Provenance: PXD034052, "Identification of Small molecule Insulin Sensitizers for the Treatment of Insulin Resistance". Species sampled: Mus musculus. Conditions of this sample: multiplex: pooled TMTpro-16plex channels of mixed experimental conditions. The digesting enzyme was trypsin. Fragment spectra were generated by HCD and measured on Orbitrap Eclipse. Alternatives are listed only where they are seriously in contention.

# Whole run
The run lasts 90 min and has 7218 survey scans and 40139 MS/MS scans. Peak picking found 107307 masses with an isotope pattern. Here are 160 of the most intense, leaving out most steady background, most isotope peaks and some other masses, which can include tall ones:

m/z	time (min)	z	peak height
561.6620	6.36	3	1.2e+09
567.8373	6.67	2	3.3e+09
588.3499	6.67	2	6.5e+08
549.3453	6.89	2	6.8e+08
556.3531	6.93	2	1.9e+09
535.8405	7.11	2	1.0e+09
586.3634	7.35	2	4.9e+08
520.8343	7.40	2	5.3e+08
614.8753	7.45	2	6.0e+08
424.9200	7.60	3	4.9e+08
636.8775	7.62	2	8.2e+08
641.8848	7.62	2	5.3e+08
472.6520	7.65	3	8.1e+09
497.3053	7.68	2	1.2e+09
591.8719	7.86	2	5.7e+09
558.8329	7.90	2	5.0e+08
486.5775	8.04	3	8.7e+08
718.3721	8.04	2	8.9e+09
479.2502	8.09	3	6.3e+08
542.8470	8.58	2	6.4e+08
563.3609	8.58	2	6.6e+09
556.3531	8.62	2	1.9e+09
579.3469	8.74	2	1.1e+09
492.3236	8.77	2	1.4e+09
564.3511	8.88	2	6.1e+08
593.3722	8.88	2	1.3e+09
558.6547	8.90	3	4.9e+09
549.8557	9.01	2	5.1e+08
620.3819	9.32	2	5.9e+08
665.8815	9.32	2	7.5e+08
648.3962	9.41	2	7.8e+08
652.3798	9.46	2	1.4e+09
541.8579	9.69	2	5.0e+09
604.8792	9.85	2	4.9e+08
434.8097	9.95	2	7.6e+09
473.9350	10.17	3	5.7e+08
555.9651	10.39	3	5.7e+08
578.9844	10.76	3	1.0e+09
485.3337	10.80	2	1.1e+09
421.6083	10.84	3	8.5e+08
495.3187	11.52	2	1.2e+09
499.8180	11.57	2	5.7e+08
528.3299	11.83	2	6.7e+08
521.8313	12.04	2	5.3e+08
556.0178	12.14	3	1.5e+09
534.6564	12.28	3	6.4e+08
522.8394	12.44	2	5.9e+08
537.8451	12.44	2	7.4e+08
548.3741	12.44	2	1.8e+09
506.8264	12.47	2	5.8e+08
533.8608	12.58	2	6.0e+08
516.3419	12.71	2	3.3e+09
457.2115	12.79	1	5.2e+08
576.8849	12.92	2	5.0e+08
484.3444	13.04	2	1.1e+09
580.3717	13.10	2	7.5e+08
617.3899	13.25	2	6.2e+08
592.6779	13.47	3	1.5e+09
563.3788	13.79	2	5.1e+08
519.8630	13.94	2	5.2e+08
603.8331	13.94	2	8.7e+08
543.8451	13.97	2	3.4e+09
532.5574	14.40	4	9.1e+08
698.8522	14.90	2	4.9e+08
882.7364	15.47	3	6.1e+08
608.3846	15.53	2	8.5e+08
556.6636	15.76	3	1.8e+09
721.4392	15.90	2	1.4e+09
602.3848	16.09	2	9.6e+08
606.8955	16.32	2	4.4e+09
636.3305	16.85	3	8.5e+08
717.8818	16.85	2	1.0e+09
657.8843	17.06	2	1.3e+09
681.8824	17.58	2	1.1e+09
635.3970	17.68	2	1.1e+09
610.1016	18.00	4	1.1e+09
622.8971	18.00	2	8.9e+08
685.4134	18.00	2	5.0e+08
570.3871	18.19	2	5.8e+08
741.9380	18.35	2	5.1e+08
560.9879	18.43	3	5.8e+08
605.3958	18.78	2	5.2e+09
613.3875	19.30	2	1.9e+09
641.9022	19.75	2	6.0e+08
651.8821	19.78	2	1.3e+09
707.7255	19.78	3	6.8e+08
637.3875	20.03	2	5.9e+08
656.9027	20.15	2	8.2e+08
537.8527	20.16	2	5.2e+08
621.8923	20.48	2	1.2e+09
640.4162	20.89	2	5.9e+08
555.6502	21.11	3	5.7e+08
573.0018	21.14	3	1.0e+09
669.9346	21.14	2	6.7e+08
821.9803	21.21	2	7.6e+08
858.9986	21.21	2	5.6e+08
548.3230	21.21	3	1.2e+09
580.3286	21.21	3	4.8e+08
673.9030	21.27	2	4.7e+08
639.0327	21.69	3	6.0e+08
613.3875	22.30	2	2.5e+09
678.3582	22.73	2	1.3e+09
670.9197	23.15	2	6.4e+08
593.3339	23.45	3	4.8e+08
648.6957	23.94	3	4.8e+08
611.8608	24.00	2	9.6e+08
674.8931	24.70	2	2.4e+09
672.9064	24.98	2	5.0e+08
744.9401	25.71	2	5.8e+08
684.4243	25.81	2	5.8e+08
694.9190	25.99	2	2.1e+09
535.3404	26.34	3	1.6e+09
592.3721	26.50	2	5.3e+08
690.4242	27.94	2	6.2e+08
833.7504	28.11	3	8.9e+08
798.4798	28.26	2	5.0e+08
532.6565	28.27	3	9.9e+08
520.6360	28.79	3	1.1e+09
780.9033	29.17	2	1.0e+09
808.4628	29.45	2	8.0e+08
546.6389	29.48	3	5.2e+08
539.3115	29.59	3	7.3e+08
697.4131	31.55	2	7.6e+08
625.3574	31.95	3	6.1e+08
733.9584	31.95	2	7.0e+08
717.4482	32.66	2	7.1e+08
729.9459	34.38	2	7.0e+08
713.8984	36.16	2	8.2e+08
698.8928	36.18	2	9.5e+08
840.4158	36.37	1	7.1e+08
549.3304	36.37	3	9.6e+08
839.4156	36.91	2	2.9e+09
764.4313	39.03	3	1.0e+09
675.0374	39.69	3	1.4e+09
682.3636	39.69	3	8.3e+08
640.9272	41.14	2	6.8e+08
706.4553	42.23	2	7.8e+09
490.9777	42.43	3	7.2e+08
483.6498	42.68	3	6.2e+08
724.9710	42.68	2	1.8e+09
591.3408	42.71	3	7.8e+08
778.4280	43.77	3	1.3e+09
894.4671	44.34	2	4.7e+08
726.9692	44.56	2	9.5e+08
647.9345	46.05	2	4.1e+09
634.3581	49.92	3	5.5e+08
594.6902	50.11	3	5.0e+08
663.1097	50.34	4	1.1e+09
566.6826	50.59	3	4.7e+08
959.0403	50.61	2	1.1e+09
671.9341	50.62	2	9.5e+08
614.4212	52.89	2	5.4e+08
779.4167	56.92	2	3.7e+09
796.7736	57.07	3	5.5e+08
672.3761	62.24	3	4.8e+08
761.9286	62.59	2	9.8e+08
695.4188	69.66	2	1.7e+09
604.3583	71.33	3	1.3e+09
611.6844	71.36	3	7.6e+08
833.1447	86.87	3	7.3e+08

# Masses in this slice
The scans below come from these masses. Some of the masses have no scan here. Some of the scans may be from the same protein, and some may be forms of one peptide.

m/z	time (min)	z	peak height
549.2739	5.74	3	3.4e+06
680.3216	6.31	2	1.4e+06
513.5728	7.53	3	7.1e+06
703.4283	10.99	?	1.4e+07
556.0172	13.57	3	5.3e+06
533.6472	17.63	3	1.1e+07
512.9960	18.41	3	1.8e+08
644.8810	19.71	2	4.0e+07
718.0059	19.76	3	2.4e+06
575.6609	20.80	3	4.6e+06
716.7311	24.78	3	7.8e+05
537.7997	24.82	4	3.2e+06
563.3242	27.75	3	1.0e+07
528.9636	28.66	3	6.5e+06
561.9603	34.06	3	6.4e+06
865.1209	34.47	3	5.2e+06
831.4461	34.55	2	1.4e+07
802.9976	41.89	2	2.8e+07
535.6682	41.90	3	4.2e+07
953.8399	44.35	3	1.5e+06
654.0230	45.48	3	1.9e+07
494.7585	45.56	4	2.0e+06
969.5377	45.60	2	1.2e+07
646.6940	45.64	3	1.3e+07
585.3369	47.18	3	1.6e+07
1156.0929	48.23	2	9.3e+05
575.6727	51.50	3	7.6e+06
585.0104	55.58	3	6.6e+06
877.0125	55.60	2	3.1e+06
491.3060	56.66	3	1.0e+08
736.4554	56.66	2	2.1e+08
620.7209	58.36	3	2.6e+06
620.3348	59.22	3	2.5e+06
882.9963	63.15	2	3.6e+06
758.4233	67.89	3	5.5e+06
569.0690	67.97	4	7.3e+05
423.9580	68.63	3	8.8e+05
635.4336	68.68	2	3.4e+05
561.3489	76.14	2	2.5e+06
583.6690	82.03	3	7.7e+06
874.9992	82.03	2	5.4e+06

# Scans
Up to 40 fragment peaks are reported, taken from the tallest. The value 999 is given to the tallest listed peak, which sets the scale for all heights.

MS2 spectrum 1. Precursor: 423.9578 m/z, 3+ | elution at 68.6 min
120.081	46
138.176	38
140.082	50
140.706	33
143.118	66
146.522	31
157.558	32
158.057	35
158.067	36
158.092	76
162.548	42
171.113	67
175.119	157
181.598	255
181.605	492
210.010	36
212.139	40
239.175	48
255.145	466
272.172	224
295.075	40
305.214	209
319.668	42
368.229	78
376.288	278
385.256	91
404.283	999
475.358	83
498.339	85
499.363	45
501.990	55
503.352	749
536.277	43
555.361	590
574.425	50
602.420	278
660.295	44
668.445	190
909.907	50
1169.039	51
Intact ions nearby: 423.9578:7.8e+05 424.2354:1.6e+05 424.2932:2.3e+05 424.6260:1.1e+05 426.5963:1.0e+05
Proposed sequence: [TMTpro]-VVVLGLLPR (prob. 99%)
Peak identities:
| m/z | ion |
|---|---|
| 143.118 | internal LG-28 |
| 158.092 | y1-17 |
| 171.113 | internal LG |
| 175.119 | y1 |
| 255.145 | y2-17 |
| 272.172 | y2 |
| 305.214 | whole tag |
| 368.229 | y3-17 |
| 376.288 | a1 |
| 385.256 | y3 |
| 404.283 | b1 |
| 475.358 | a2 |
| 498.339 | y4 |
| 503.352 | b2 |
| 555.361 | y5 |
| 574.425 | a3 |
| 602.420 | b3 |
| 668.445 | y6 |

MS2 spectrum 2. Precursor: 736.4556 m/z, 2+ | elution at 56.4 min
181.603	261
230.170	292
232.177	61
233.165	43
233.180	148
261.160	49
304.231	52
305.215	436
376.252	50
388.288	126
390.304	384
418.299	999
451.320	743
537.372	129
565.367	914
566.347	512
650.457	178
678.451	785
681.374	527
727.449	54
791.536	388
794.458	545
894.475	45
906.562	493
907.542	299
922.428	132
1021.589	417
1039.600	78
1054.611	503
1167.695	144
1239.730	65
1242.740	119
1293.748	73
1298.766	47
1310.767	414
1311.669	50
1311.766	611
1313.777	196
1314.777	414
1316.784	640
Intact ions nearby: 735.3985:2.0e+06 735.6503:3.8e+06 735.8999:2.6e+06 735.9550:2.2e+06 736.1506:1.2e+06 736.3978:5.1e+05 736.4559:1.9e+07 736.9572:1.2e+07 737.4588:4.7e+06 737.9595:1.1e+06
Proposed sequence: [TMTpro]-LFIIDDK[TMTpro] (prob. 98%)
Peak identities:
| m/z | ion |
|---|---|
| 233.165 | internal FI-28 |
| 261.160 | internal FI |
| 305.215 | whole tag |
| 390.304 | a1 |
| 418.299 | b1 |
| 451.320 | y1 |
| 537.372 | a2 |
| 565.367 | b2 |
| 566.347 | y2 |
| 650.457 | a3 |
| 678.451 | b3 |
| 681.374 | y3 |
| 727.449 | precursor-18^2 |
| 791.536 | b4 |
| 794.458 | y4 |
| 906.562 | b5 |
| 907.542 | y5 |
| 1021.589 | b6 |
| 1054.611 | y6 |

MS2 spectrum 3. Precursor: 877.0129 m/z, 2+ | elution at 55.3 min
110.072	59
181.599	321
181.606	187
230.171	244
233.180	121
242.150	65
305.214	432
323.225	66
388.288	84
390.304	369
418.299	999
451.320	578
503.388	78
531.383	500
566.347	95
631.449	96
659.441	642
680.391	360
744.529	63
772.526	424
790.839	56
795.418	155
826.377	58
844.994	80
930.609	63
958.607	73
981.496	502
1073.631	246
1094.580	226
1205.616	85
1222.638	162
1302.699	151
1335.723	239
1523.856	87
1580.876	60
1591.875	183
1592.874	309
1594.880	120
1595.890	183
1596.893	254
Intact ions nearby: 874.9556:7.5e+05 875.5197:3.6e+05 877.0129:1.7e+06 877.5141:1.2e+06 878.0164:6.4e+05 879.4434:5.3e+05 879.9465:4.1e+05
Proposed sequence: [TMTpro]-IIQIWDNDK[TMTpro] (prob. 99%)
Peak identities:
| m/z | ion |
|---|---|
| 242.150 | internal IQ |
| 305.214 | whole tag |
| 390.304 | a1 |
| 418.299 | b1 |
| 451.320 | y1 |
| 503.388 | a2 |
| 531.383 | b2 |
| 566.347 | y2 |
| 631.449 | a3 |
| 659.441 | b3 |
| 680.391 | y3 |
| 744.529 | a4 |
| 772.526 | b4 |
| 795.418 | y4 |
| 930.609 | a5 |
| 958.607 | b5 |
| 981.496 | y5 |
| 1073.631 | b6 |
| 1094.580 | y6 |
| 1205.616 | y7-17 |
| 1222.638 | y7 |
| 1302.699 | b8 |
| 1335.723 | y8 |

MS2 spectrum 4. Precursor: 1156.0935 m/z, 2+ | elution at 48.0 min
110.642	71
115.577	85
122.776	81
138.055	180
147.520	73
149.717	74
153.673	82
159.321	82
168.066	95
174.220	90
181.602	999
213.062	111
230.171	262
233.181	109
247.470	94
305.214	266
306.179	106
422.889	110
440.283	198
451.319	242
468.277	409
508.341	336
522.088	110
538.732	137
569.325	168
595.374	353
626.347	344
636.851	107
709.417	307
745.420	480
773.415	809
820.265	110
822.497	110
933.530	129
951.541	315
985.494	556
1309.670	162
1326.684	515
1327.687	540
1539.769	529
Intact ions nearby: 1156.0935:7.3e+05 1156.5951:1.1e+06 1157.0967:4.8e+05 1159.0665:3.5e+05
Proposed sequence: [TMTpro]-YTGFPDPYDELNSGK[TMTpro] (prob. 99%)
Peak identities:
| m/z | ion |
|---|---|
| 305.214 | whole tag |
| 440.283 | a1 |
| 451.319 | y1 |
| 468.277 | b1 |
| 508.341 | y2 |
| 569.325 | b2 |
| 595.374 | y3 |
| 626.347 | b3 |
| 709.417 | y4 |
| 745.420 | a4 |
| 773.415 | b4 |
| 822.497 | y5 |
| 933.530 | y6-18 |
| 951.541 | y6 |
| 985.494 | b6 |
| 1309.670 | y9-17 |
| 1326.684 | y9 |
| 1327.687 | y9+i |

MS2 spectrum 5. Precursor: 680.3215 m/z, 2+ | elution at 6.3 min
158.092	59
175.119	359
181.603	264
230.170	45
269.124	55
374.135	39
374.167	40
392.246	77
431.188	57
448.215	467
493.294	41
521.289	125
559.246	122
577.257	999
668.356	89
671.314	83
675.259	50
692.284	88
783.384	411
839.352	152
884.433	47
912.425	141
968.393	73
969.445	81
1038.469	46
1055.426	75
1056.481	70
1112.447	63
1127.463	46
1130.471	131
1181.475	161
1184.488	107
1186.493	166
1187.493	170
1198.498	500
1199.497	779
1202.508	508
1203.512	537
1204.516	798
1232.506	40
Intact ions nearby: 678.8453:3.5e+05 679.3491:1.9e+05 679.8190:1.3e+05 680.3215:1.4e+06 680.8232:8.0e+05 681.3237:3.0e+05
Proposed sequence: [TMTpro]-SEFDEGSER (prob. 99%)
Peak identities:
| m/z | ion |
|---|---|
| 158.092 | y1-17 |
| 175.119 | y1 |
| 374.167 | y3-17 |
| 392.246 | b1 |
| 431.188 | y4-17 |
| 448.215 | y4 |
| 493.294 | a2 |
| 521.289 | b2 |
| 559.246 | y5-18 |
| 577.257 | y5 |
| 668.356 | b3 |
| 671.314 | precursor-18^2 |
| 675.259 | y6-17 |
| 692.284 | y6 |
| 783.384 | b4 |
| 839.352 | y7 |
| 884.433 | a5 |
| 912.425 | b5 |
| 968.393 | y8 |
| 969.445 | b6 |
| 1038.469 | b7-18 |
| 1056.481 | b7 |

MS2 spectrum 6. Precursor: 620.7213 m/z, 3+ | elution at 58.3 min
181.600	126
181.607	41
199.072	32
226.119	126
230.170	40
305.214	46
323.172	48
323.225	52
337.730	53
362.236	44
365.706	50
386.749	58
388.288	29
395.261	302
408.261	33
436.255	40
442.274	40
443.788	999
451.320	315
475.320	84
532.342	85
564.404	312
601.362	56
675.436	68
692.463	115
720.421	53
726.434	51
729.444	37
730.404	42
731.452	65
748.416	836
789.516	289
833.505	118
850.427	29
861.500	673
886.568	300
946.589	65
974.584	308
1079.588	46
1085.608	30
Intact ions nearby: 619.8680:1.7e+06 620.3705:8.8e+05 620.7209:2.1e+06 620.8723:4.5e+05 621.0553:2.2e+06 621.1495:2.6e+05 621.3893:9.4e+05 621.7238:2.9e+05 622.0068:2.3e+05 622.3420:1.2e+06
Proposed sequence: [TMTpro]-GLGSELLPPQLK[TMTpro] (prob. 99%)
Peak identities:
| m/z | ion |
|---|---|
| 226.119 | internal PQ |
| 305.214 | whole tag |
| 323.172 | internal PPQ |
| 362.236 | b1 |
| 386.749 | y4-17^2 |
| 395.261 | y4^2 |
| 436.255 | internal LPPQ |
| 443.788 | y5^2 |
| 451.320 | y1 |
| 475.320 | b2 |
| 532.342 | b3 |
| 564.404 | y2 |
| 601.362 | b4-18 |
| 675.436 | y3-17 |
| 692.463 | y3 |
| 720.421 | a5 |
| 730.404 | b5-18 |
| 748.416 | b5 |
| 789.516 | y4 |
| 833.505 | a6 |
| 861.500 | b6 |
| 886.568 | y5 |
| 946.589 | a7 |
| 974.584 | b7 |

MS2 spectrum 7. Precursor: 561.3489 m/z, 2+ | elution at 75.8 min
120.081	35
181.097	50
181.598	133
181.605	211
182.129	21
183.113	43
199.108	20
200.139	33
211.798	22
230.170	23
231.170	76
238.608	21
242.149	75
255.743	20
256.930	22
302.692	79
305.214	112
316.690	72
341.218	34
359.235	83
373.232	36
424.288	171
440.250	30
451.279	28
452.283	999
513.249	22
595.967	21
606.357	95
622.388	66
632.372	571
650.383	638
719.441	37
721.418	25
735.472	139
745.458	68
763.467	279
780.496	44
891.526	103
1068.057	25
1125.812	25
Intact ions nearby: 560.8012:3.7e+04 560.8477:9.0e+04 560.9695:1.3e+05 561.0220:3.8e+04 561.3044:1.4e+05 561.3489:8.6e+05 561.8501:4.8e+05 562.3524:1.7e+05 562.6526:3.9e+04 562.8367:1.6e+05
Proposed sequence: [TMTpro]-FPTLQVL (prob. 85%); or another sequence or form (prob. 15%)
Peak identities:
| m/z | ion |
|---|---|
| 120.081 | immonium F |
| 181.097 | internal PT-18 |
| 199.108 | internal PT |
| 231.170 | y2 |
| 242.149 | internal LQ |
| 305.214 | whole tag |
| 341.218 | y3-18 |
| 424.288 | a1 |
| 440.250 | internal PTLQ |
| 452.283 | b1 |
| 622.388 | a3 |
| 632.372 | b3-18 |
| 650.383 | b3 |
| 735.472 | a4 |
| 745.458 | b4-18 |
| 763.467 | b4 |
| 891.526 | b5 |

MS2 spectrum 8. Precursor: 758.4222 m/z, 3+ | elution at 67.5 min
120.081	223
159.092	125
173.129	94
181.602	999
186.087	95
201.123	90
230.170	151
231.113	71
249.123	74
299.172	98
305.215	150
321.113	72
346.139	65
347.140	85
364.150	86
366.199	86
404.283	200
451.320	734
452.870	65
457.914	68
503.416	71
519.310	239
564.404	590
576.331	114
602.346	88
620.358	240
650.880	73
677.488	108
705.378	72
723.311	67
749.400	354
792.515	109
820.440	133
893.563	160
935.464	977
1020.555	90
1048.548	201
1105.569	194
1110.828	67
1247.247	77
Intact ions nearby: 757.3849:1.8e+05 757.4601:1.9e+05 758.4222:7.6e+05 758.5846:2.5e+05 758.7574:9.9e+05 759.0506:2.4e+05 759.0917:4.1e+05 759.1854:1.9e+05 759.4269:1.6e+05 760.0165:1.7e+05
Proposed sequence: [TMTpro]-VDTEADLGQFTDIIK[TMTpro] (prob. 99%)
Peak identities:
| m/z | ion |
|---|---|
| 120.081 | immonium F |
| 186.087 | internal GQ |
| 231.113 | internal FT-18 |
| 249.123 | internal FT |
| 299.172 | internal LGQ |
| 305.215 | whole tag |
| 346.139 | internal FTD-18 |
| 364.150 | internal FTD |
| 404.283 | b1 |
| 451.320 | y1 |
| 519.310 | b2 |
| 564.404 | y2 |
| 576.331 | y7-17^2 |
| 602.346 | b3-18 |
| 620.358 | b3 |
| 677.488 | y3 |
| 749.400 | b4 |
| 792.515 | y4 |
| 820.440 | b5 |
| 893.563 | y5 |
| 935.464 | b6 |
| 1020.555 | a7 |
| 1048.548 | b7 |
| 1105.569 | b8 |

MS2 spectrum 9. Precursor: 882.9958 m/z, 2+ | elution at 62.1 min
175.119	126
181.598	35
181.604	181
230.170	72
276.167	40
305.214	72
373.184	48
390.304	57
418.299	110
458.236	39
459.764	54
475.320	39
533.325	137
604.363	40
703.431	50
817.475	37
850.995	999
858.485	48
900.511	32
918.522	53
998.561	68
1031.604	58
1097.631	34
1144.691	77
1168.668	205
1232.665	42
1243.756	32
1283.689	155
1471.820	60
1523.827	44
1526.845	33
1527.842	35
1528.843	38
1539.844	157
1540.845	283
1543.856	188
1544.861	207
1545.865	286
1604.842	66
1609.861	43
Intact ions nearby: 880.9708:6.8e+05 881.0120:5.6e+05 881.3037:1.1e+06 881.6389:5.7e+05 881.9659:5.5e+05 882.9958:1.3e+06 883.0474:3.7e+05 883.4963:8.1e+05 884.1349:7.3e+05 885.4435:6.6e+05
Proposed sequence: [TMTpro]-LDAVNTLLVM[Oxidation]AER (prob. 99%)
Peak identities:
| m/z | ion |
|---|---|
| 175.119 | y1 |
| 305.214 | whole tag |
| 390.304 | a1 |
| 418.299 | b1 |
| 458.236 | y4-64 |
| 533.325 | b2 |
| 604.363 | b3 |
| 703.431 | b4 |
| 817.475 | b5 |
| 850.995 | precursor-64^2 |
| 900.511 | b6-18 |
| 918.522 | b6 |
| 998.561 | y9-64 |
| 1031.604 | b7 |
| 1097.631 | y10-64 |
| 1144.691 | b8 |
| 1168.668 | y11-64 |
| 1232.665 | y11 |
| 1243.756 | b9 |
| 1283.689 | y12-64 |

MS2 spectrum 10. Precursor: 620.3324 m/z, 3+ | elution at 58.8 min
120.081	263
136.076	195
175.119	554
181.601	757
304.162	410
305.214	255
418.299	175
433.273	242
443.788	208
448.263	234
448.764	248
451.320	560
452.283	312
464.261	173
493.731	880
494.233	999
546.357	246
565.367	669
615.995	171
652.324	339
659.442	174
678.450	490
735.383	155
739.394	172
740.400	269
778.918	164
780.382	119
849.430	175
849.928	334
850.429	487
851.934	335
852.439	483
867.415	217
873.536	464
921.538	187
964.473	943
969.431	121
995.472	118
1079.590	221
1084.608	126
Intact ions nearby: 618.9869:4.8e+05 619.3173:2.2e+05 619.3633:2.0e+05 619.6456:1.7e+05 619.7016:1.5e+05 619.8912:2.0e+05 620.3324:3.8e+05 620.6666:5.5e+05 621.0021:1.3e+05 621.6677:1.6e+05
Proposed sequence: [TMTpro]-FILADGASQGMAAFR (prob. 99%)
Peak identities:
| m/z | ion |
|---|---|
| 120.081 | immonium F |
| 175.119 | y1 |
| 305.214 | whole tag |
| 452.283 | b1 |
| 464.261 | y4 |
| 565.367 | b2 |
| 652.324 | y6 |
| 678.450 | b3 |
| 780.382 | y7 |
| 867.415 | y8 |
| 921.538 | b6 |
| 995.472 | y10 |

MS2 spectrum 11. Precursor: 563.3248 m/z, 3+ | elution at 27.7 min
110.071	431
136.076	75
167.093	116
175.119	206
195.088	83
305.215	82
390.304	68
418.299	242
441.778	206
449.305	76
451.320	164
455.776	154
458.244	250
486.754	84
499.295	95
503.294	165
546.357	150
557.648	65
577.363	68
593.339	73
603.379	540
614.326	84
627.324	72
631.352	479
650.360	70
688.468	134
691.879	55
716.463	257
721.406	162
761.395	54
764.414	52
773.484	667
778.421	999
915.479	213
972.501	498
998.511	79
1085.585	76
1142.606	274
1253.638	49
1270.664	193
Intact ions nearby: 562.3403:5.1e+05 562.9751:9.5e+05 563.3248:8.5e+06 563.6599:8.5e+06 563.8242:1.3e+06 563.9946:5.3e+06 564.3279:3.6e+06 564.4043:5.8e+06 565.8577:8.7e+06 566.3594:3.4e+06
Proposed sequence: [TMTpro]-LQGLGHFQNTIR (prob. 99%)
Peak identities:
| m/z | ion |
|---|---|
| 110.071 | immonium H |
| 167.093 | internal GH-28 |
| 175.119 | y1 |
| 195.088 | internal GH |
| 305.215 | whole tag |
| 390.304 | a1 |
| 418.299 | b1 |
| 455.776 | b6^2 |
| 458.244 | y7^2 |
| 486.754 | y8^2 |
| 503.294 | y4 |
| 546.357 | b2 |
| 557.648 | precursor-17^3 |
| 593.339 | b8^2 |
| 603.379 | b3 |
| 614.326 | y5-17 |
| 627.324 | y11-17^2 |
| 631.352 | y5 |
| 650.360 | b9^2 |
| 688.468 | a4 |
| 691.879 | b10-18^2 |
| 716.463 | b4 |
| 761.395 | y6-17 |
| 773.484 | b5 |
| 778.421 | y6 |
| 915.479 | y7 |
| 972.501 | y8 |
| 1085.585 | y9 |
| 1142.606 | y10 |
| 1253.638 | y11-17 |
| 1270.664 | y11 |

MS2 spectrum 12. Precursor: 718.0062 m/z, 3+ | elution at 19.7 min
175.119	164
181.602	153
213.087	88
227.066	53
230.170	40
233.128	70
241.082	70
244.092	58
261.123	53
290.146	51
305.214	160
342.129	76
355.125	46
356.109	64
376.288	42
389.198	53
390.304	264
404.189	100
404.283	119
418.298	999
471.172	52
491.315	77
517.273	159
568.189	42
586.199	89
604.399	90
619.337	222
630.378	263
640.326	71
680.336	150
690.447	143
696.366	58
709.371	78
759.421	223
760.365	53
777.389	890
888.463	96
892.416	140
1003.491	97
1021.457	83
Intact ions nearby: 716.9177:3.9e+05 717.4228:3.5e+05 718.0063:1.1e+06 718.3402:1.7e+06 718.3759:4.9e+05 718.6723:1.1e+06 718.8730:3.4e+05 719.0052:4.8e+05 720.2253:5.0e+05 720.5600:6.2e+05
Proposed sequence: [TMTpro]-IPDEEDQEDPYLNDR (prob. 99%)
Peak identities:
| m/z | ion |
|---|---|
| 175.119 | y1 |
| 213.087 | internal PD |
| 233.128 | internal PY-28 |
| 244.092 | internal DQ |
| 261.123 | internal PY |
| 290.146 | y2 |
| 305.214 | whole tag |
| 342.129 | internal PDE |
| 389.198 | y6^2 |
| 390.304 | a1 |
| 404.189 | y3 |
| 418.298 | b1 |
| 471.172 | internal PDEE |
| 517.273 | y4 |
| 586.199 | internal PDEED |
| 630.378 | b3 |
| 680.336 | y5 |
| 759.421 | b4 |
| 760.365 | y6-17 |
| 777.389 | y6 |
| 888.463 | b5 |
| 892.416 | y7 |
| 1003.491 | b6 |
| 1021.457 | y8 |

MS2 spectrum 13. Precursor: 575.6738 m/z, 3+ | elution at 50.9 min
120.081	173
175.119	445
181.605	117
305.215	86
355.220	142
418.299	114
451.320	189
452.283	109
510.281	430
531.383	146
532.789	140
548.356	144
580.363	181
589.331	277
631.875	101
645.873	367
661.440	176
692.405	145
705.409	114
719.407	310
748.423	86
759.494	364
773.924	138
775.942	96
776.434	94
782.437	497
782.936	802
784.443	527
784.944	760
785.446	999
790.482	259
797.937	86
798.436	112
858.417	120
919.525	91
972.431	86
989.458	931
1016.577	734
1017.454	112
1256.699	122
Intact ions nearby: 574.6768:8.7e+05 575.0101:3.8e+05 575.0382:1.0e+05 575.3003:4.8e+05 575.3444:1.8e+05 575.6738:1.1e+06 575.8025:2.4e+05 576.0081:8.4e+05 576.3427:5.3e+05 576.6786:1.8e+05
Proposed sequence: [TMTpro]-FTRPEEIIFLR (prob. 99%)
Peak identities:
| m/z | ion |
|---|---|
| 120.081 | immonium F |
| 175.119 | y1 |
| 305.215 | whole tag |
| 355.220 | b3^2 |
| 452.283 | b1 |
| 532.789 | b6^2 |
| 548.356 | y4 |
| 589.331 | b7^2 |
| 645.873 | b8^2 |
| 661.440 | y5 |
| 692.405 | b3-17 |
| 719.407 | b9^2 |
| 775.942 | b10^2 |
| 790.482 | y6 |
| 919.525 | y7 |
| 1016.577 | y8 |
| 1256.699 | y10-17 |

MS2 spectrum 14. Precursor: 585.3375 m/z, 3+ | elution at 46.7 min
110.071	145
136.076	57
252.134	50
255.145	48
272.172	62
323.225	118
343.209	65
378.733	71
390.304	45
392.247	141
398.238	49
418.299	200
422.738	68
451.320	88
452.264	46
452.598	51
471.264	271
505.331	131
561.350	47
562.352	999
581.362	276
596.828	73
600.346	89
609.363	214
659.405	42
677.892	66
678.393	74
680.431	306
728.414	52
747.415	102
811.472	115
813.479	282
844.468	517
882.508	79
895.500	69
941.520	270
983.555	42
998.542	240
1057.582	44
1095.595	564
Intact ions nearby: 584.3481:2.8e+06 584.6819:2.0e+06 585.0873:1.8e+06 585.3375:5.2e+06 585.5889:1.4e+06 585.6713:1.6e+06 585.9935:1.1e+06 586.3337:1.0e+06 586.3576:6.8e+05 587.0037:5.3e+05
Proposed sequence: [TMTpro]-SLGPPGPPFNITPR (prob. 99%)
Peak identities:
| m/z | ion |
|---|---|
| 252.134 | internal GPP |
| 255.145 | y2-17 |
| 272.172 | y2 |
| 392.247 | b1 |
| 422.738 | y7^2 |
| 471.264 | y8^2 |
| 505.331 | b2 |
| 562.352 | b3 |
| 596.828 | y11^2 |
| 600.346 | y5 |
| 659.405 | b4 |
| 747.415 | y6 |
| 813.479 | b6 |
| 844.468 | y7 |
| 941.520 | y8 |
| 998.542 | y9 |
| 1095.595 | y10 |

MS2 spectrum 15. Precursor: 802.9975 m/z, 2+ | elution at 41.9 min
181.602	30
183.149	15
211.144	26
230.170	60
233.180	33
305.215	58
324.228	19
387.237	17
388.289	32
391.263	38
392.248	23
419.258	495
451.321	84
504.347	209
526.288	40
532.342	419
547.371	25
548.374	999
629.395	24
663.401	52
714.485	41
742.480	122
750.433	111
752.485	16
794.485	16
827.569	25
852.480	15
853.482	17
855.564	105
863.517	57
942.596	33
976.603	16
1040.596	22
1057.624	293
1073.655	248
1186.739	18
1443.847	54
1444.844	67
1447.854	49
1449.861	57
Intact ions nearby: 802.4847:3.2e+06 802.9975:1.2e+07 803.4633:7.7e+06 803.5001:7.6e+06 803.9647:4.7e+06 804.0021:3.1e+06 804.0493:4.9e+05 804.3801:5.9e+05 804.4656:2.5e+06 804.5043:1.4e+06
Proposed sequence: [TMTpro]-NIPLISDPK[TMTpro] (prob. 99%)
Peak identities:
| m/z | ion |
|---|---|
| 183.149 | internal IP-28 |
| 211.144 | internal IP |
| 305.215 | whole tag |
| 324.228 | internal IPL |
| 391.263 | a1 |
| 419.258 | b1 |
| 451.321 | y1 |
| 504.347 | a2 |
| 526.288 | internal PLISD |
| 532.342 | b2 |
| 548.374 | y2 |
| 629.395 | b3 |
| 663.401 | y3 |
| 714.485 | a4 |
| 742.480 | b4 |
| 750.433 | y4 |
| 794.485 | precursor-17^2 |
| 827.569 | a5 |
| 855.564 | b5 |
| 863.517 | y5 |
| 942.596 | b6 |
| 976.603 | y6 |
| 1040.596 | b7-17 |
| 1057.624 | b7 |
| 1073.655 | y7 |
| 1186.739 | y8 |

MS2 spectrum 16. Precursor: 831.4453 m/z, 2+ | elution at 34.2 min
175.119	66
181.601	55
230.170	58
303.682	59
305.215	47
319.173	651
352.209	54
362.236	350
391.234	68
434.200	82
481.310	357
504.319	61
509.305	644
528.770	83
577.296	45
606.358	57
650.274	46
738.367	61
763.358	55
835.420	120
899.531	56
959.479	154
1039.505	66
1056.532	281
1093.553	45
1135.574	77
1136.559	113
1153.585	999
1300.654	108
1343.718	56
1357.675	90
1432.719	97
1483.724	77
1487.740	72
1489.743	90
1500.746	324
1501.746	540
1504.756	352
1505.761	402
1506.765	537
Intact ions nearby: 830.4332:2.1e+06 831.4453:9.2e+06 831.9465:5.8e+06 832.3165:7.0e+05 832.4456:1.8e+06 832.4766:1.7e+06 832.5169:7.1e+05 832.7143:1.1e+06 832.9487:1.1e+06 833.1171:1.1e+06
Proposed sequence: [TMTpro]-GFPPPVLSEDGSR (prob. 99%)
Peak identities:
| m/z | ion |
|---|---|
| 175.119 | y1 |
| 305.215 | whole tag |
| 319.173 | y3 |
| 362.236 | b1 |
| 391.234 | internal PPPV |
| 434.200 | y4 |
| 481.310 | a2 |
| 504.319 | internal PPPVL |
| 509.305 | b2 |
| 528.770 | y10^2 |
| 577.296 | y11^2 |
| 606.358 | b3 |
| 650.274 | y6 |
| 763.358 | y7 |
| 899.531 | b6 |
| 959.479 | y9 |
| 1039.505 | y10-17 |
| 1056.532 | y10 |
| 1135.574 | y11-18 |
| 1136.559 | y11-17 |
| 1153.585 | y11 |
| 1300.654 | y12 |
| 1343.718 | b10 |

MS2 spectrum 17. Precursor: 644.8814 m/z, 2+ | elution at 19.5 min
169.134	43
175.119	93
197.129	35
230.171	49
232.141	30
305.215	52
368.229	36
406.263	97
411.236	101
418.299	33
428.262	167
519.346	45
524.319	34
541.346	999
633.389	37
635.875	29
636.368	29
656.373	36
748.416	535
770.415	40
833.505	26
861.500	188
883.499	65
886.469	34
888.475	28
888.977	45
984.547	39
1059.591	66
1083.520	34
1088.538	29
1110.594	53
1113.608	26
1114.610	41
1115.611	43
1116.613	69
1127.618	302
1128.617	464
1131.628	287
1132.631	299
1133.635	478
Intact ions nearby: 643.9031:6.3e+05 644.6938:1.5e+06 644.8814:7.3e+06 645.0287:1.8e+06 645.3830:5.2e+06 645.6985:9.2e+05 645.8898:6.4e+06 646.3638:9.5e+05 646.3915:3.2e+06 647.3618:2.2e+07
Proposed sequence: [TMTpro]-TINDLPVGR (prob. 50%); or [TMTpro]-TLNDLPVGR (prob. 50%)
Peak identities, taking the likeliest candidate:
| m/z | ion |
|---|---|
| 169.134 | internal PV-28 |
| 175.119 | y1 |
| 197.129 | internal PV |
| 232.141 | y2 |
| 305.215 | whole tag |
| 406.263 | b1 |
| 411.236 | y4-17 |
| 428.262 | y4 |
| 519.346 | b2 |
| 524.319 | y5-17 |
| 541.346 | y5 |
| 633.389 | b3 |
| 635.875 | precursor-18^2 |
| 636.368 | precursor-17^2 |
| 656.373 | y6 |
| 748.416 | b4 |
| 770.415 | y7 |
| 833.505 | a5 |
| 861.500 | b5 |
| 883.499 | y8 |

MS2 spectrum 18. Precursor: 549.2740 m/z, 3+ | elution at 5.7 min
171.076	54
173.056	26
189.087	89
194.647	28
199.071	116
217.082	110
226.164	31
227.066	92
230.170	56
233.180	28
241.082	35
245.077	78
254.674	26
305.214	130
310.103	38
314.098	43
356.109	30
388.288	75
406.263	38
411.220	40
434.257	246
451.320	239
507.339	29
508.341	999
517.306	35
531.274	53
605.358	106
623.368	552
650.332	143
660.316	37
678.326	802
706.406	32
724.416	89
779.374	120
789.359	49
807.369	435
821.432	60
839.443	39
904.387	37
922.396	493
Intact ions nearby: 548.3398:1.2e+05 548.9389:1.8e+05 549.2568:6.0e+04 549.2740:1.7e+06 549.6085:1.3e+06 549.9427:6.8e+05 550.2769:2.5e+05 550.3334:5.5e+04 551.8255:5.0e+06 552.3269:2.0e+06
Proposed sequence: [TMTpro]-EDEEDTDGK[TMTpro] (prob. 99%)
Peak identities:
| m/z | ion |
|---|---|
| 173.056 | internal DG |
| 189.087 | internal DT-28 |
| 199.071 | internal DT-18 |
| 217.082 | internal DT |
| 226.164 | y1^2 |
| 227.066 | internal DE-18 |
| 245.077 | internal DE |
| 254.674 | y2^2 |
| 305.214 | whole tag |
| 406.263 | a1 |
| 411.220 | y5-18^2 |
| 434.257 | b1 |
| 451.320 | y1 |
| 508.341 | y2 |
| 531.274 | b2-18 |
| 605.358 | y3-18 |
| 623.368 | y3 |
| 650.332 | a3 |
| 660.316 | b3-18 |
| 678.326 | b3 |
| 706.406 | y4-18 |
| 724.416 | y4 |
| 779.374 | a4 |
| 789.359 | b4-18 |
| 807.369 | b4 |
| 821.432 | y5-18 |
| 839.443 | y5 |
| 904.387 | b5-18 |
| 922.396 | b5 |

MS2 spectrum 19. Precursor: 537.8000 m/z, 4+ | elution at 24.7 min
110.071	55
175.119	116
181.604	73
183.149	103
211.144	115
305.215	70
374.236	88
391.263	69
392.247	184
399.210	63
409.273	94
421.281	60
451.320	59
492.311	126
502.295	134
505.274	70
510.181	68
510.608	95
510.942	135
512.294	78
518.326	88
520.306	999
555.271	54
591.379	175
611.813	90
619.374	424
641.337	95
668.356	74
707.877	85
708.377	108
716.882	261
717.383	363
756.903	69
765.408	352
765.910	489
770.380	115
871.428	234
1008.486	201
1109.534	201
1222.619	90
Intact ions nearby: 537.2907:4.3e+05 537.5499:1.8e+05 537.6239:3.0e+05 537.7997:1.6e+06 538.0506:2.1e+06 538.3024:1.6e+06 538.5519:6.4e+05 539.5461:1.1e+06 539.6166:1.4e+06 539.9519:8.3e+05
Proposed sequence: [TMTpro]-SQVPPLLTHTEELSHR (prob. 99%)
Peak identities:
| m/z | ion |
|---|---|
| 110.071 | immonium H |
| 175.119 | y1 |
| 183.149 | internal PL-28 |
| 211.144 | internal PL |
| 305.215 | whole tag |
| 392.247 | b1 |
| 399.210 | y3 |
| 421.281 | internal PPLL |
| 492.311 | a2 |
| 502.295 | b2-18 |
| 510.608 | y13^3 |
| 510.942 | y13^3+i |
| 512.294 | y4 |
| 520.306 | b2 |
| 555.271 | y9^2 |
| 591.379 | a3 |
| 611.813 | y10^2 |
| 619.374 | b3 |
| 641.337 | y5 |
| 668.356 | y11^2 |
| 707.877 | y12-18^2 |
| 708.377 | y12-18^2+i |
| 716.882 | y12^2 |
| 717.383 | y12^2+i |
| 765.408 | y13^2 |
| 765.910 | y13^2+i |
| 770.380 | y6 |
| 871.428 | y7 |
| 1008.486 | y8 |
| 1109.534 | y9 |
| 1222.619 | y10 |

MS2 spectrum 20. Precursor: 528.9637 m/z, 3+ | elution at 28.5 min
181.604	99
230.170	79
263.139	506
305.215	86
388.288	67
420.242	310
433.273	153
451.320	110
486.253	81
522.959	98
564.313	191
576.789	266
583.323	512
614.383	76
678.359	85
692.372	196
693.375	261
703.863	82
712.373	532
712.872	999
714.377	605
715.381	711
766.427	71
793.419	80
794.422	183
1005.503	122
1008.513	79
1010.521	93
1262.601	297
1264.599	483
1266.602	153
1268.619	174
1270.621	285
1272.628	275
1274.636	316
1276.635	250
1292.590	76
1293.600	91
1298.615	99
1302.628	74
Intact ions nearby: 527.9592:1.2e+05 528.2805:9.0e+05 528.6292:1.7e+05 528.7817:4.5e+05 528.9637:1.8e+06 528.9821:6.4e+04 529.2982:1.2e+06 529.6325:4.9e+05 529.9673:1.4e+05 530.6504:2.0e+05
Proposed sequence: unidentified

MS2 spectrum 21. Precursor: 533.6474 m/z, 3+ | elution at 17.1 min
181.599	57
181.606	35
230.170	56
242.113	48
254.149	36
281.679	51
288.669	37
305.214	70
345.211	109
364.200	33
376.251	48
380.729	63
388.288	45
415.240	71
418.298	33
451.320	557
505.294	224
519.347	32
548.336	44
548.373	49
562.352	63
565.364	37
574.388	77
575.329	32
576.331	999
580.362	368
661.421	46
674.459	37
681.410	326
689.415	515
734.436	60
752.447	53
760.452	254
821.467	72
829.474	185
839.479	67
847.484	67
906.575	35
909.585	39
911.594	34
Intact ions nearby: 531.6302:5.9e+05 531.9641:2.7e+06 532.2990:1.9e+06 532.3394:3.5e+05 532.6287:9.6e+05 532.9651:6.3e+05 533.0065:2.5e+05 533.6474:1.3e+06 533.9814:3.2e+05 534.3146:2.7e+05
Proposed sequence: [TMTpro]-AEALASATEK[TMTpro] (prob. 99%)
Peak identities:
| m/z | ion |
|---|---|
| 281.679 | y2-18^2 |
| 305.214 | whole tag |
| 376.251 | b1 |
| 451.320 | y1 |
| 505.294 | b2 |
| 548.336 | a3 |
| 562.352 | y2-18 |
| 576.331 | b3 |
| 580.362 | y2 |
| 661.421 | a4 |
| 681.410 | y3 |
| 689.415 | b4 |
| 734.436 | y4-18 |
| 752.447 | y4 |
| 760.452 | b5 |
| 821.467 | y5-18 |
| 829.474 | b6-18 |
| 839.479 | y5 |
| 847.484 | b6 |

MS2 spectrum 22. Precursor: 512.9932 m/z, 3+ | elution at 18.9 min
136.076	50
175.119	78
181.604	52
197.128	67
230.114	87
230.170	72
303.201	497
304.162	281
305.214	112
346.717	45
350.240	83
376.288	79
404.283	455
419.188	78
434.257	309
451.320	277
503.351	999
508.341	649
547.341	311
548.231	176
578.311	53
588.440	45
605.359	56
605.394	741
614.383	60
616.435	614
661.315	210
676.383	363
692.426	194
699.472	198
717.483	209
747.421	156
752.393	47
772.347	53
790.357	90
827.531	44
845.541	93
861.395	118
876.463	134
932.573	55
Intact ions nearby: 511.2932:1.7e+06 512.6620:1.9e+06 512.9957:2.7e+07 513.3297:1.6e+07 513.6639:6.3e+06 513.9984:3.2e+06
Proposed sequence: [TMTpro]-VVITQSPGK[TMTpro] (prob. 99%)
Peak identities:
| m/z | ion |
|---|---|
| 230.114 | internal TQ |
| 303.201 | y3^2 |
| 305.214 | whole tag |
| 346.717 | y4^2 |
| 376.288 | a1 |
| 404.283 | b1 |
| 451.320 | y1 |
| 503.351 | b2 |
| 508.341 | y2 |
| 588.440 | a3 |
| 605.394 | y3 |
| 616.435 | b3 |
| 692.426 | y4 |
| 699.472 | b4-18 |
| 717.483 | b4 |
| 827.531 | b5-18 |
| 845.541 | b5 |
| 932.573 | b6 |

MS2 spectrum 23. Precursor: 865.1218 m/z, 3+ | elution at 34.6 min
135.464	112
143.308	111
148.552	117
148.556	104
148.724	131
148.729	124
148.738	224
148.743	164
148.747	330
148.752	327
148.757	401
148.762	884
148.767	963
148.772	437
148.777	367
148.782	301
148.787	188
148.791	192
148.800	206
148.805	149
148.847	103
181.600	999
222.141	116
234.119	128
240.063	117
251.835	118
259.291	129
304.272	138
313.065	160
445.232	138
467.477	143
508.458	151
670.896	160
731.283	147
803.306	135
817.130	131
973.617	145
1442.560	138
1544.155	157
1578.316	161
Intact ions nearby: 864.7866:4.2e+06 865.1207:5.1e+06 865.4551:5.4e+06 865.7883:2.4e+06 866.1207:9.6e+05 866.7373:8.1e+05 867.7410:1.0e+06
Proposed sequence: no peptide assigned

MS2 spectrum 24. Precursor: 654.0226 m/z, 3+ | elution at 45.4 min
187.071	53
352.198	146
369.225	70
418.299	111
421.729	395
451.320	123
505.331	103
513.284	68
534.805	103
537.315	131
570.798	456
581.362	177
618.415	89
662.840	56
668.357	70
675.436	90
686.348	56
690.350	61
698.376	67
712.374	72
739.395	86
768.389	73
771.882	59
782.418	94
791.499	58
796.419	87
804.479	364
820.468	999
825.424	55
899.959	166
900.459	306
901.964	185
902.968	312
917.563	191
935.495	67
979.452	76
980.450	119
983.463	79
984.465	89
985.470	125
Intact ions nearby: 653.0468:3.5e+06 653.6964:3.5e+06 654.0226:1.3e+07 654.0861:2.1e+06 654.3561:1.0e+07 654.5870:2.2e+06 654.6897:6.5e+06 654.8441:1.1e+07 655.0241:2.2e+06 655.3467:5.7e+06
Proposed sequence: [TMTpro]-IYPLPDDPSVPAPPR and a sodium ion in place of a proton (+21.982 Da), position not fixed by the fragments (prob. 90%)
Peak identities:
| m/z | ion |
|---|---|
| 352.198 | y3-17 |
| 369.225 | y3 |
| 418.299 | b1 |
| 537.315 | y5 |
| 581.362 | b2 |
| 690.350 | y13^2 |
| 771.882 | y14^2 |
| 791.499 | b4 |
| 820.468 | y8 |
| 935.495 | y9 |

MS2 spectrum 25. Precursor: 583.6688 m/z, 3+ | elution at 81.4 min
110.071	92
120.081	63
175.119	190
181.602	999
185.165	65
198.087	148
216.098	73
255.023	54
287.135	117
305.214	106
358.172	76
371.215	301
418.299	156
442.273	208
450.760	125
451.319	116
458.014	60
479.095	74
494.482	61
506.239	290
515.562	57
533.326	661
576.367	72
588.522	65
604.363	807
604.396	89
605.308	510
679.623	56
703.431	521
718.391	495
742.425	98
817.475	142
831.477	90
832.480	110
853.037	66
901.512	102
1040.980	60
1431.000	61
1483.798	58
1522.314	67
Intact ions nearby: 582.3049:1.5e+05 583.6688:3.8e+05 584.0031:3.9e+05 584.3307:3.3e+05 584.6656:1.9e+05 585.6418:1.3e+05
Relative to scan 9, this peptide measures about 15.99 Da lighter. Shared peaks include scan 9's b1, b2, b3, b4, b5 and y1.
Proposed sequence: [TMTpro]-LDAVNTLLVMAER (prob. 99%)
Peak identities:
| m/z | ion |
|---|---|
| 175.119 | y1 |
| 198.087 | internal NT-18 |
| 216.098 | internal NT |
| 287.135 | y2-17 |
| 305.214 | whole tag |
| 358.172 | y3-17 |
| 418.299 | b1 |
| 506.239 | y4 |
| 533.326 | b2 |
| 576.367 | a3 |
| 604.363 | b3 |
| 605.308 | y5 |
| 703.431 | b4 |
| 718.391 | y6 |
| 817.475 | b5 |
| 831.477 | y7 |

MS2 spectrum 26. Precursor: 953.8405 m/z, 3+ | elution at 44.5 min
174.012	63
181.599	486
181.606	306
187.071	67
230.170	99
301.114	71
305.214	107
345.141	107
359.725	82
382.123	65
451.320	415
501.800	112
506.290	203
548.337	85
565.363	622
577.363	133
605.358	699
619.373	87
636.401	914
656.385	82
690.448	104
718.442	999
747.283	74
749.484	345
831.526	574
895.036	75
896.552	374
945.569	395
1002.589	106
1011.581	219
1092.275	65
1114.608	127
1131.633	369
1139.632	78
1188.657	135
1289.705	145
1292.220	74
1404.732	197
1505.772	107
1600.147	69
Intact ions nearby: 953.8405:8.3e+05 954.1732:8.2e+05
Proposed sequence: [TMTpro]-SGGVILNGEGTDTNTQDFLANK[TMTpro] (prob. 99%)
Peak identities:
| m/z | ion |
|---|---|
| 187.071 | internal GE |
| 301.114 | internal NGE |
| 305.214 | whole tag |
| 345.141 | internal TQD |
| 451.320 | y1 |
| 506.290 | b3 |
| 548.337 | y2-17 |
| 565.363 | y2 |
| 577.363 | a4 |
| 605.358 | b4 |
| 619.373 | y3-17 |
| 636.401 | y3 |
| 690.448 | a5 |
| 718.442 | b5 |
| 749.484 | y4 |
| 831.526 | b6 |
| 896.552 | y5 |
| 945.569 | b7 |
| 1002.589 | b8 |
| 1011.581 | y6 |
| 1114.608 | b9-17 |
| 1131.633 | b9 |
| 1139.632 | y7 |
| 1188.657 | b10 |
| 1289.705 | b11 |
| 1404.732 | b12 |
| 1505.772 | b13 |

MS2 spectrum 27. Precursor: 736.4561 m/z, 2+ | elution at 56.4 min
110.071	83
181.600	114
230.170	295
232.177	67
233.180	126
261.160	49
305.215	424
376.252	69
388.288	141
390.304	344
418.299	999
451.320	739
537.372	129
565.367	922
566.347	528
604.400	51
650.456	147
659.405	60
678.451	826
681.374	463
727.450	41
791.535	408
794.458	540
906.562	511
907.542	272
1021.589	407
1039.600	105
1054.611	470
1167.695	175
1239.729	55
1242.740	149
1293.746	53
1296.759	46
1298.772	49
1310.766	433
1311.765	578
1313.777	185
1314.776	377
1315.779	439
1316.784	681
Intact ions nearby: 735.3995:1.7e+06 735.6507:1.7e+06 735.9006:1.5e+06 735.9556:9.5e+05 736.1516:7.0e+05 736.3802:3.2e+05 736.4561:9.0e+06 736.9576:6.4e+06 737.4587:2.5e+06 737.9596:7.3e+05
The same precursor as scan 2 and at about the same time. The peaks in common include scan 2's b5, b6, y1, y2, y3, y4, y5 and y6.
Proposed sequence: [TMTpro]-LFIIDDK[TMTpro] (prob. 98%)
Peak identities:
| m/z | ion |
|---|---|
| 261.160 | internal FI |
| 305.215 | whole tag |
| 390.304 | a1 |
| 418.299 | b1 |
| 451.320 | y1 |
| 537.372 | a2 |
| 565.367 | b2 |
| 566.347 | y2 |
| 650.456 | a3 |
| 678.451 | b3 |
| 681.374 | y3 |
| 727.450 | precursor-18^2 |
| 791.535 | b4 |
| 794.458 | y4 |
| 906.562 | b5 |
| 907.542 | y5 |
| 1021.589 | b6 |
| 1054.611 | y6 |

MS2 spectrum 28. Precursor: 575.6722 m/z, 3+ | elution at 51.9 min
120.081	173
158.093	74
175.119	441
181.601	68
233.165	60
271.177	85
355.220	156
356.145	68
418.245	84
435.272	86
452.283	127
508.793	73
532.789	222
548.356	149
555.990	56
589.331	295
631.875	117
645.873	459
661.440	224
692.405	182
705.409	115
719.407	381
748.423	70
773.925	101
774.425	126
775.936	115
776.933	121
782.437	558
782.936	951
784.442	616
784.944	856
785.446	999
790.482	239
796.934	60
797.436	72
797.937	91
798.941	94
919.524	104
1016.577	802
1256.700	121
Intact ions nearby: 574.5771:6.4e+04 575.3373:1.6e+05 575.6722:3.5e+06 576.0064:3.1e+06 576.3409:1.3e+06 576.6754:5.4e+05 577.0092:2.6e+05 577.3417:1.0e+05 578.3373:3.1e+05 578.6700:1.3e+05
Same precursor as scan 13. Shared peaks include that scan's b8^2, b9^2, y1, y4, y5, y6, y7 and y8.
Proposed sequence: [TMTpro]-FTRPEEIIFLR (prob. 99%)
Peak identities:
| m/z | ion |
|---|---|
| 120.081 | immonium F |
| 158.093 | y1-17 |
| 175.119 | y1 |
| 271.177 | y2-17 |
| 355.220 | b3^2 |
| 356.145 | internal PEE |
| 418.245 | y3-17 |
| 435.272 | y3 |
| 452.283 | b1 |
| 508.793 | y8^2 |
| 532.789 | b6^2 |
| 548.356 | y4 |
| 589.331 | b7^2 |
| 645.873 | b8^2 |
| 661.440 | y5 |
| 692.405 | b3-17 |
| 719.407 | b9^2 |
| 790.482 | y6 |
| 919.524 | y7 |
| 1016.577 | y8 |
| 1256.700 | y10-17 |

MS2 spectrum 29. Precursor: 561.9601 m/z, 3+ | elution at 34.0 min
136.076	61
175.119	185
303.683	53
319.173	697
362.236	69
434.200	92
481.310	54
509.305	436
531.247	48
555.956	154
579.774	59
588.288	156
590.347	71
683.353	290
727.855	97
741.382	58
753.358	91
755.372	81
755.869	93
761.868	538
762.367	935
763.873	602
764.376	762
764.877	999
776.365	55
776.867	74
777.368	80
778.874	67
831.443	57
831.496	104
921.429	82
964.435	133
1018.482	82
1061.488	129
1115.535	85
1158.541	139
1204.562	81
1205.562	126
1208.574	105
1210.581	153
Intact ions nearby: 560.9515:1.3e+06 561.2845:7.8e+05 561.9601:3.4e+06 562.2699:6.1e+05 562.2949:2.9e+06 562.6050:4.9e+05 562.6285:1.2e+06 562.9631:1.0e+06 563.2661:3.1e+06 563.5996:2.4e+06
Proposed sequence: [TMTpro]-GFPPPVLSEDGSR + a sodium ion in place of a proton (+21.982 Da) (site open) (prob. 40%); or another sequence or form (prob. 60%)
Peak identities:
| m/z | ion |
|---|---|
| 175.119 | y1 |
| 319.173 | y3 |
| 362.236 | b1 |
| 434.200 | y4 |
| 481.310 | a2 |
| 509.305 | b2 |
| 531.247 | y10-17^2 |
| 555.956 | precursor-18^3 |
| 579.774 | y11-17^2 |
| 588.288 | y11^2 |
| 964.435 | y9-17 |
| 1061.488 | y10-17 |
| 1158.541 | y11-17 |

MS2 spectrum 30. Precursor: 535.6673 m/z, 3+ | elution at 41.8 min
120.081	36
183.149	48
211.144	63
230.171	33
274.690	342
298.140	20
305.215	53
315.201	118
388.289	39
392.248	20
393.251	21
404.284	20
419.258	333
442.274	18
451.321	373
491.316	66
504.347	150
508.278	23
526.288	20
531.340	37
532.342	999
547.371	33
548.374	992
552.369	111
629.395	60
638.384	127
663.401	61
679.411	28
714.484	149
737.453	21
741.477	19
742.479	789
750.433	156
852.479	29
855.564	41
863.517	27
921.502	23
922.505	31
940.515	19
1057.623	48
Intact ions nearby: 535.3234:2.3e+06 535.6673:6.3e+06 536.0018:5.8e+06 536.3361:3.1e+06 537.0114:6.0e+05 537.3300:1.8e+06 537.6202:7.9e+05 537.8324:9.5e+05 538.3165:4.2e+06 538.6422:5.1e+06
Same neutral mass as scan 15, at another charge and at about the same time. Recurring here: that scan's b4, b5, b7, y1, y2, y3, y4 and y5.
Proposed sequence: [TMTpro]-NIPLISDPK[TMTpro] (prob. 99%)
Peak identities:
| m/z | ion |
|---|---|
| 183.149 | internal IP-28 |
| 211.144 | internal IP |
| 274.690 | y2^2 |
| 305.215 | whole tag |
| 419.258 | b1 |
| 451.321 | y1 |
| 504.347 | a2 |
| 526.288 | internal PLISD |
| 532.342 | b2 |
| 548.374 | y2 |
| 629.395 | b3 |
| 663.401 | y3 |
| 714.484 | a4 |
| 742.479 | b4 |
| 750.433 | y4 |
| 855.564 | b5 |
| 863.517 | y5 |
| 1057.623 | b7 |

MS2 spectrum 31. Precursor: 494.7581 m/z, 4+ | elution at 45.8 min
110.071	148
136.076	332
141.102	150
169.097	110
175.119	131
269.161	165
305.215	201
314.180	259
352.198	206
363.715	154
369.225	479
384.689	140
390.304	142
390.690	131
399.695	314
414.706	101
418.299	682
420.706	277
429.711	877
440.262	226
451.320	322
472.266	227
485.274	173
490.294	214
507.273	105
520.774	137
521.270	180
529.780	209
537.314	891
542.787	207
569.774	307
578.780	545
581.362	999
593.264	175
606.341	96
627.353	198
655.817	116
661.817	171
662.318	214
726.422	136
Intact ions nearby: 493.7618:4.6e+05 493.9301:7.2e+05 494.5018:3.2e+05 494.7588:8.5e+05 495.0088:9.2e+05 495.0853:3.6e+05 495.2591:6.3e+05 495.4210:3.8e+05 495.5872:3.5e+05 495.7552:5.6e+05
Compared with scan 24, this peptide measures about 15.96 Da heavier. Recurring here: scan 24's b1, b2, y3 and y5.
Proposed sequence: [TMTpro]-IYPLPDDPSVPAPPR with a calcium ion in place of two protons (+37.947 Da) (unlocalised) (prob. 90%)
Peak identities:
| m/z | ion |
|---|---|
| 136.076 | immonium Y |
| 141.102 | internal PA-28 |
| 169.097 | internal PA |
| 175.119 | y1 |
| 269.161 | y5^2 |
| 305.215 | whole tag |
| 352.198 | y3-17 |
| 369.225 | y3 |
| 390.304 | a1 |
| 418.299 | b1 |
| 440.262 | y4 |
| 537.314 | y5 |
| 581.362 | b2 |
| 593.264 | y11^2 |

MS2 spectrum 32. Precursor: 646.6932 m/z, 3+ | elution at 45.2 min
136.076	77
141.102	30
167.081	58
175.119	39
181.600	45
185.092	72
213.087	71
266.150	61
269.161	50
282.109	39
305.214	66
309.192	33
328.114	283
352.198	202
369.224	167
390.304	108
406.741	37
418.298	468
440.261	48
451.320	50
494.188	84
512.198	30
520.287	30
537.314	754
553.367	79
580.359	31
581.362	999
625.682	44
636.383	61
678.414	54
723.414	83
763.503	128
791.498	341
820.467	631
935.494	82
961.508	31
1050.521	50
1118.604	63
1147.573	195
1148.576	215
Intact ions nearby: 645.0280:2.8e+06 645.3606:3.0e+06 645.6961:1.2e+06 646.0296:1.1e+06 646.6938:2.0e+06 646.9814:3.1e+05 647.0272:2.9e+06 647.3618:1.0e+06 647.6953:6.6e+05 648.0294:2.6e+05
Against scan 24, the neutral mass is about 21.99 Da lighter. Recurring here: scan 24's b1, b2, b4, y3, y5, y8 and y9.
Proposed sequence: [TMTpro]-IYPLPDDPSVPAPPR (prob. 99%)
Peak identities:
| m/z | ion |
|---|---|
| 136.076 | immonium Y |
| 167.081 | internal PS-18 |
| 175.119 | y1 |
| 185.092 | internal PS |
| 213.087 | internal PD |
| 266.150 | internal PAP |
| 269.161 | y5^2 |
| 305.214 | whole tag |
| 328.114 | internal PDD |
| 352.198 | y3-17 |
| 369.224 | y3 |
| 390.304 | a1 |
| 418.298 | b1 |
| 440.261 | y4 |
| 512.198 | internal PDDPS |
| 520.287 | y5-17 |
| 537.314 | y5 |
| 553.367 | a2 |
| 581.362 | b2 |
| 636.383 | y6 |
| 678.414 | b3 |
| 723.414 | y7 |
| 763.503 | a4 |
| 791.498 | b4 |
| 820.467 | y8 |
| 935.494 | y9 |
| 1050.521 | y10 |
| 1118.604 | b7 |
| 1147.573 | y11 |
| 1148.576 | y11+i |

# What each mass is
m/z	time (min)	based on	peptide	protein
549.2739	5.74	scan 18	[TMTpro]-EDEEDTDGK[TMTpro]	Htatsf1
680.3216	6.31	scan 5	[TMTpro]-SEFDEGSER	Htatsf1
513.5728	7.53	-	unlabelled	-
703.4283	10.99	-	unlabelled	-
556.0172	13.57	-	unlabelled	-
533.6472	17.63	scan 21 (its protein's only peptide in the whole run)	[TMTpro]-AEALASATEK[TMTpro]	Nudt16l1 (rests on one peptide)
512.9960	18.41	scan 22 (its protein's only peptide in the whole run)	[TMTpro]-VVITQSPGK[TMTpro]	Tmem185a (or a close relative) (rests on one peptide)
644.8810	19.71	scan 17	[TMTpro]-TINDLPVGR (I or L uncertain)	Prdx1 (or a close relative)
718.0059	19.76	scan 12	[TMTpro]-IPDEEDQEDPYLNDR	Fbln1
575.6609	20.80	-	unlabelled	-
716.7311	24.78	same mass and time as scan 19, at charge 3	[TMTpro]-SQVPPLLTHTEELSHR	Dst
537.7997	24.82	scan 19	[TMTpro]-SQVPPLLTHTEELSHR	Dst
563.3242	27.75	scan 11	[TMTpro]-LQGLGHFQNTIR	Dst
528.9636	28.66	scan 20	unlabelled	-
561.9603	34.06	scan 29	[TMTpro]-GFPPPVLSEDGSR + a sodium ion in place of a proton (+21.982 Da) (site open) (only a guess)	Myof, if the peptide is right
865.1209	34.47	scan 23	unlabelled	-
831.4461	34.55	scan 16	[TMTpro]-GFPPPVLSEDGSR	Myof
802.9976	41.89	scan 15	[TMTpro]-NIPLISDPK[TMTpro]	Prdx1
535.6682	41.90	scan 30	[TMTpro]-NIPLISDPK[TMTpro]	Prdx1
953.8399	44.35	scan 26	[TMTpro]-SGGVILNGEGTDTNTQDFLANK[TMTpro]	Dst
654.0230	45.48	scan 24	[TMTpro]-IYPLPDDPSVPAPPR with a sodium ion in place of a proton (+21.982 Da); the site is not settled	Myof
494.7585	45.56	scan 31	[TMTpro]-IYPLPDDPSVPAPPR with a calcium ion in place of two protons (+37.947 Da); the site is not settled	Myof
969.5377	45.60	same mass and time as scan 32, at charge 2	[TMTpro]-IYPLPDDPSVPAPPR	Myof
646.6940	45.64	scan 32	[TMTpro]-IYPLPDDPSVPAPPR	Myof
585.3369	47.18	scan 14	[TMTpro]-SLGPPGPPFNITPR	Myof
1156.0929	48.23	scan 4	[TMTpro]-YTGFPDPYDELNSGK[TMTpro]	Myof
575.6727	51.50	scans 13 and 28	[TMTpro]-FTRPEEIIFLR	Fbln1
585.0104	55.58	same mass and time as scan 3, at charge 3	[TMTpro]-IIQIWDNDK[TMTpro]	Myof
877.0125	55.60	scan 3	[TMTpro]-IIQIWDNDK[TMTpro]	Myof
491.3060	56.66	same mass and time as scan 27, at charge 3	[TMTpro]-LFIIDDK[TMTpro]	Prdx1 (or a close relative)
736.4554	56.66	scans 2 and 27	[TMTpro]-LFIIDDK[TMTpro]	Prdx1 (or a close relative)
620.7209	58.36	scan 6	[TMTpro]-GLGSELLPPQLK[TMTpro]	Dst
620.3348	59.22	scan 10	[TMTpro]-FILADGASQGMAAFR	Dst
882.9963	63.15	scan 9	[TMTpro]-LDAVNTLLVM[Oxidation]AER	Myof
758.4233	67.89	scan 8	[TMTpro]-VDTEADLGQFTDIIK[TMTpro]	Cd14
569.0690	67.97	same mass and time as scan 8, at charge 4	[TMTpro]-VDTEADLGQFTDIIK[TMTpro]	Cd14
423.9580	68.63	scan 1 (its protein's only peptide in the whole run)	[TMTpro]-VVVLGLLPR	Pafah1b3 (rests on one peptide)
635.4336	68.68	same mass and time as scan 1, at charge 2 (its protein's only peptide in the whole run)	[TMTpro]-VVVLGLLPR	Pafah1b3 (rests on one peptide)
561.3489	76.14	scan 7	[TMTpro]-FPTLQVL	Cd14
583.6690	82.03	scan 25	[TMTpro]-LDAVNTLLVMAER	Myof
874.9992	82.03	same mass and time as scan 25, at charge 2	[TMTpro]-LDAVNTLLVMAER	Myof

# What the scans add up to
- Scans 2, 15, 17, 27 and 30: 3 peptides of Peroxiredoxin-1 (Prdx1, P35700). These scans cover residues 101-109, 130-136 and 143-151 of its 199 residues. 2 of the peptides could also come from a close relative.
- Scans 3, 4, 9, 14, 16, 24, 25, 31 and 32: 6 peptides of Myoferlin (Myof, Q69ZN7). These scans cover residues 500-514, 641-653, 1513-1527, 1672-1684, 1757-1770 and 1871-1879 of its 2048 residues. Scan 29 may belong here too.
- Scans 5 and 18: 2 peptides of 17S U2 SnRNP complex component HTATSF1 (Htatsf1, Q8BGC0). These scans cover residues 598-606 and 683-691 of its 757 residues.
- Scans 6, 10, 11, 19 and 26: 5 peptides of Dystonin (Dst, Q91ZU6). These scans cover residues 2819-2834, 3194-3205, 4388-4409, 5101-5112 and 7210-7224 of its 7393 residues.
- Scans 7 and 8: 2 peptides of Monocyte differentiation antigen CD14 (Cd14, P10810). These scans cover residues 69-83 and 217-223 of its 366 residues.
- Scans 12, 13 and 28: 2 peptides of Fibulin-1 (Fbln1, Q08879). These scans cover residues 167-181 and 611-621 of its 705 residues.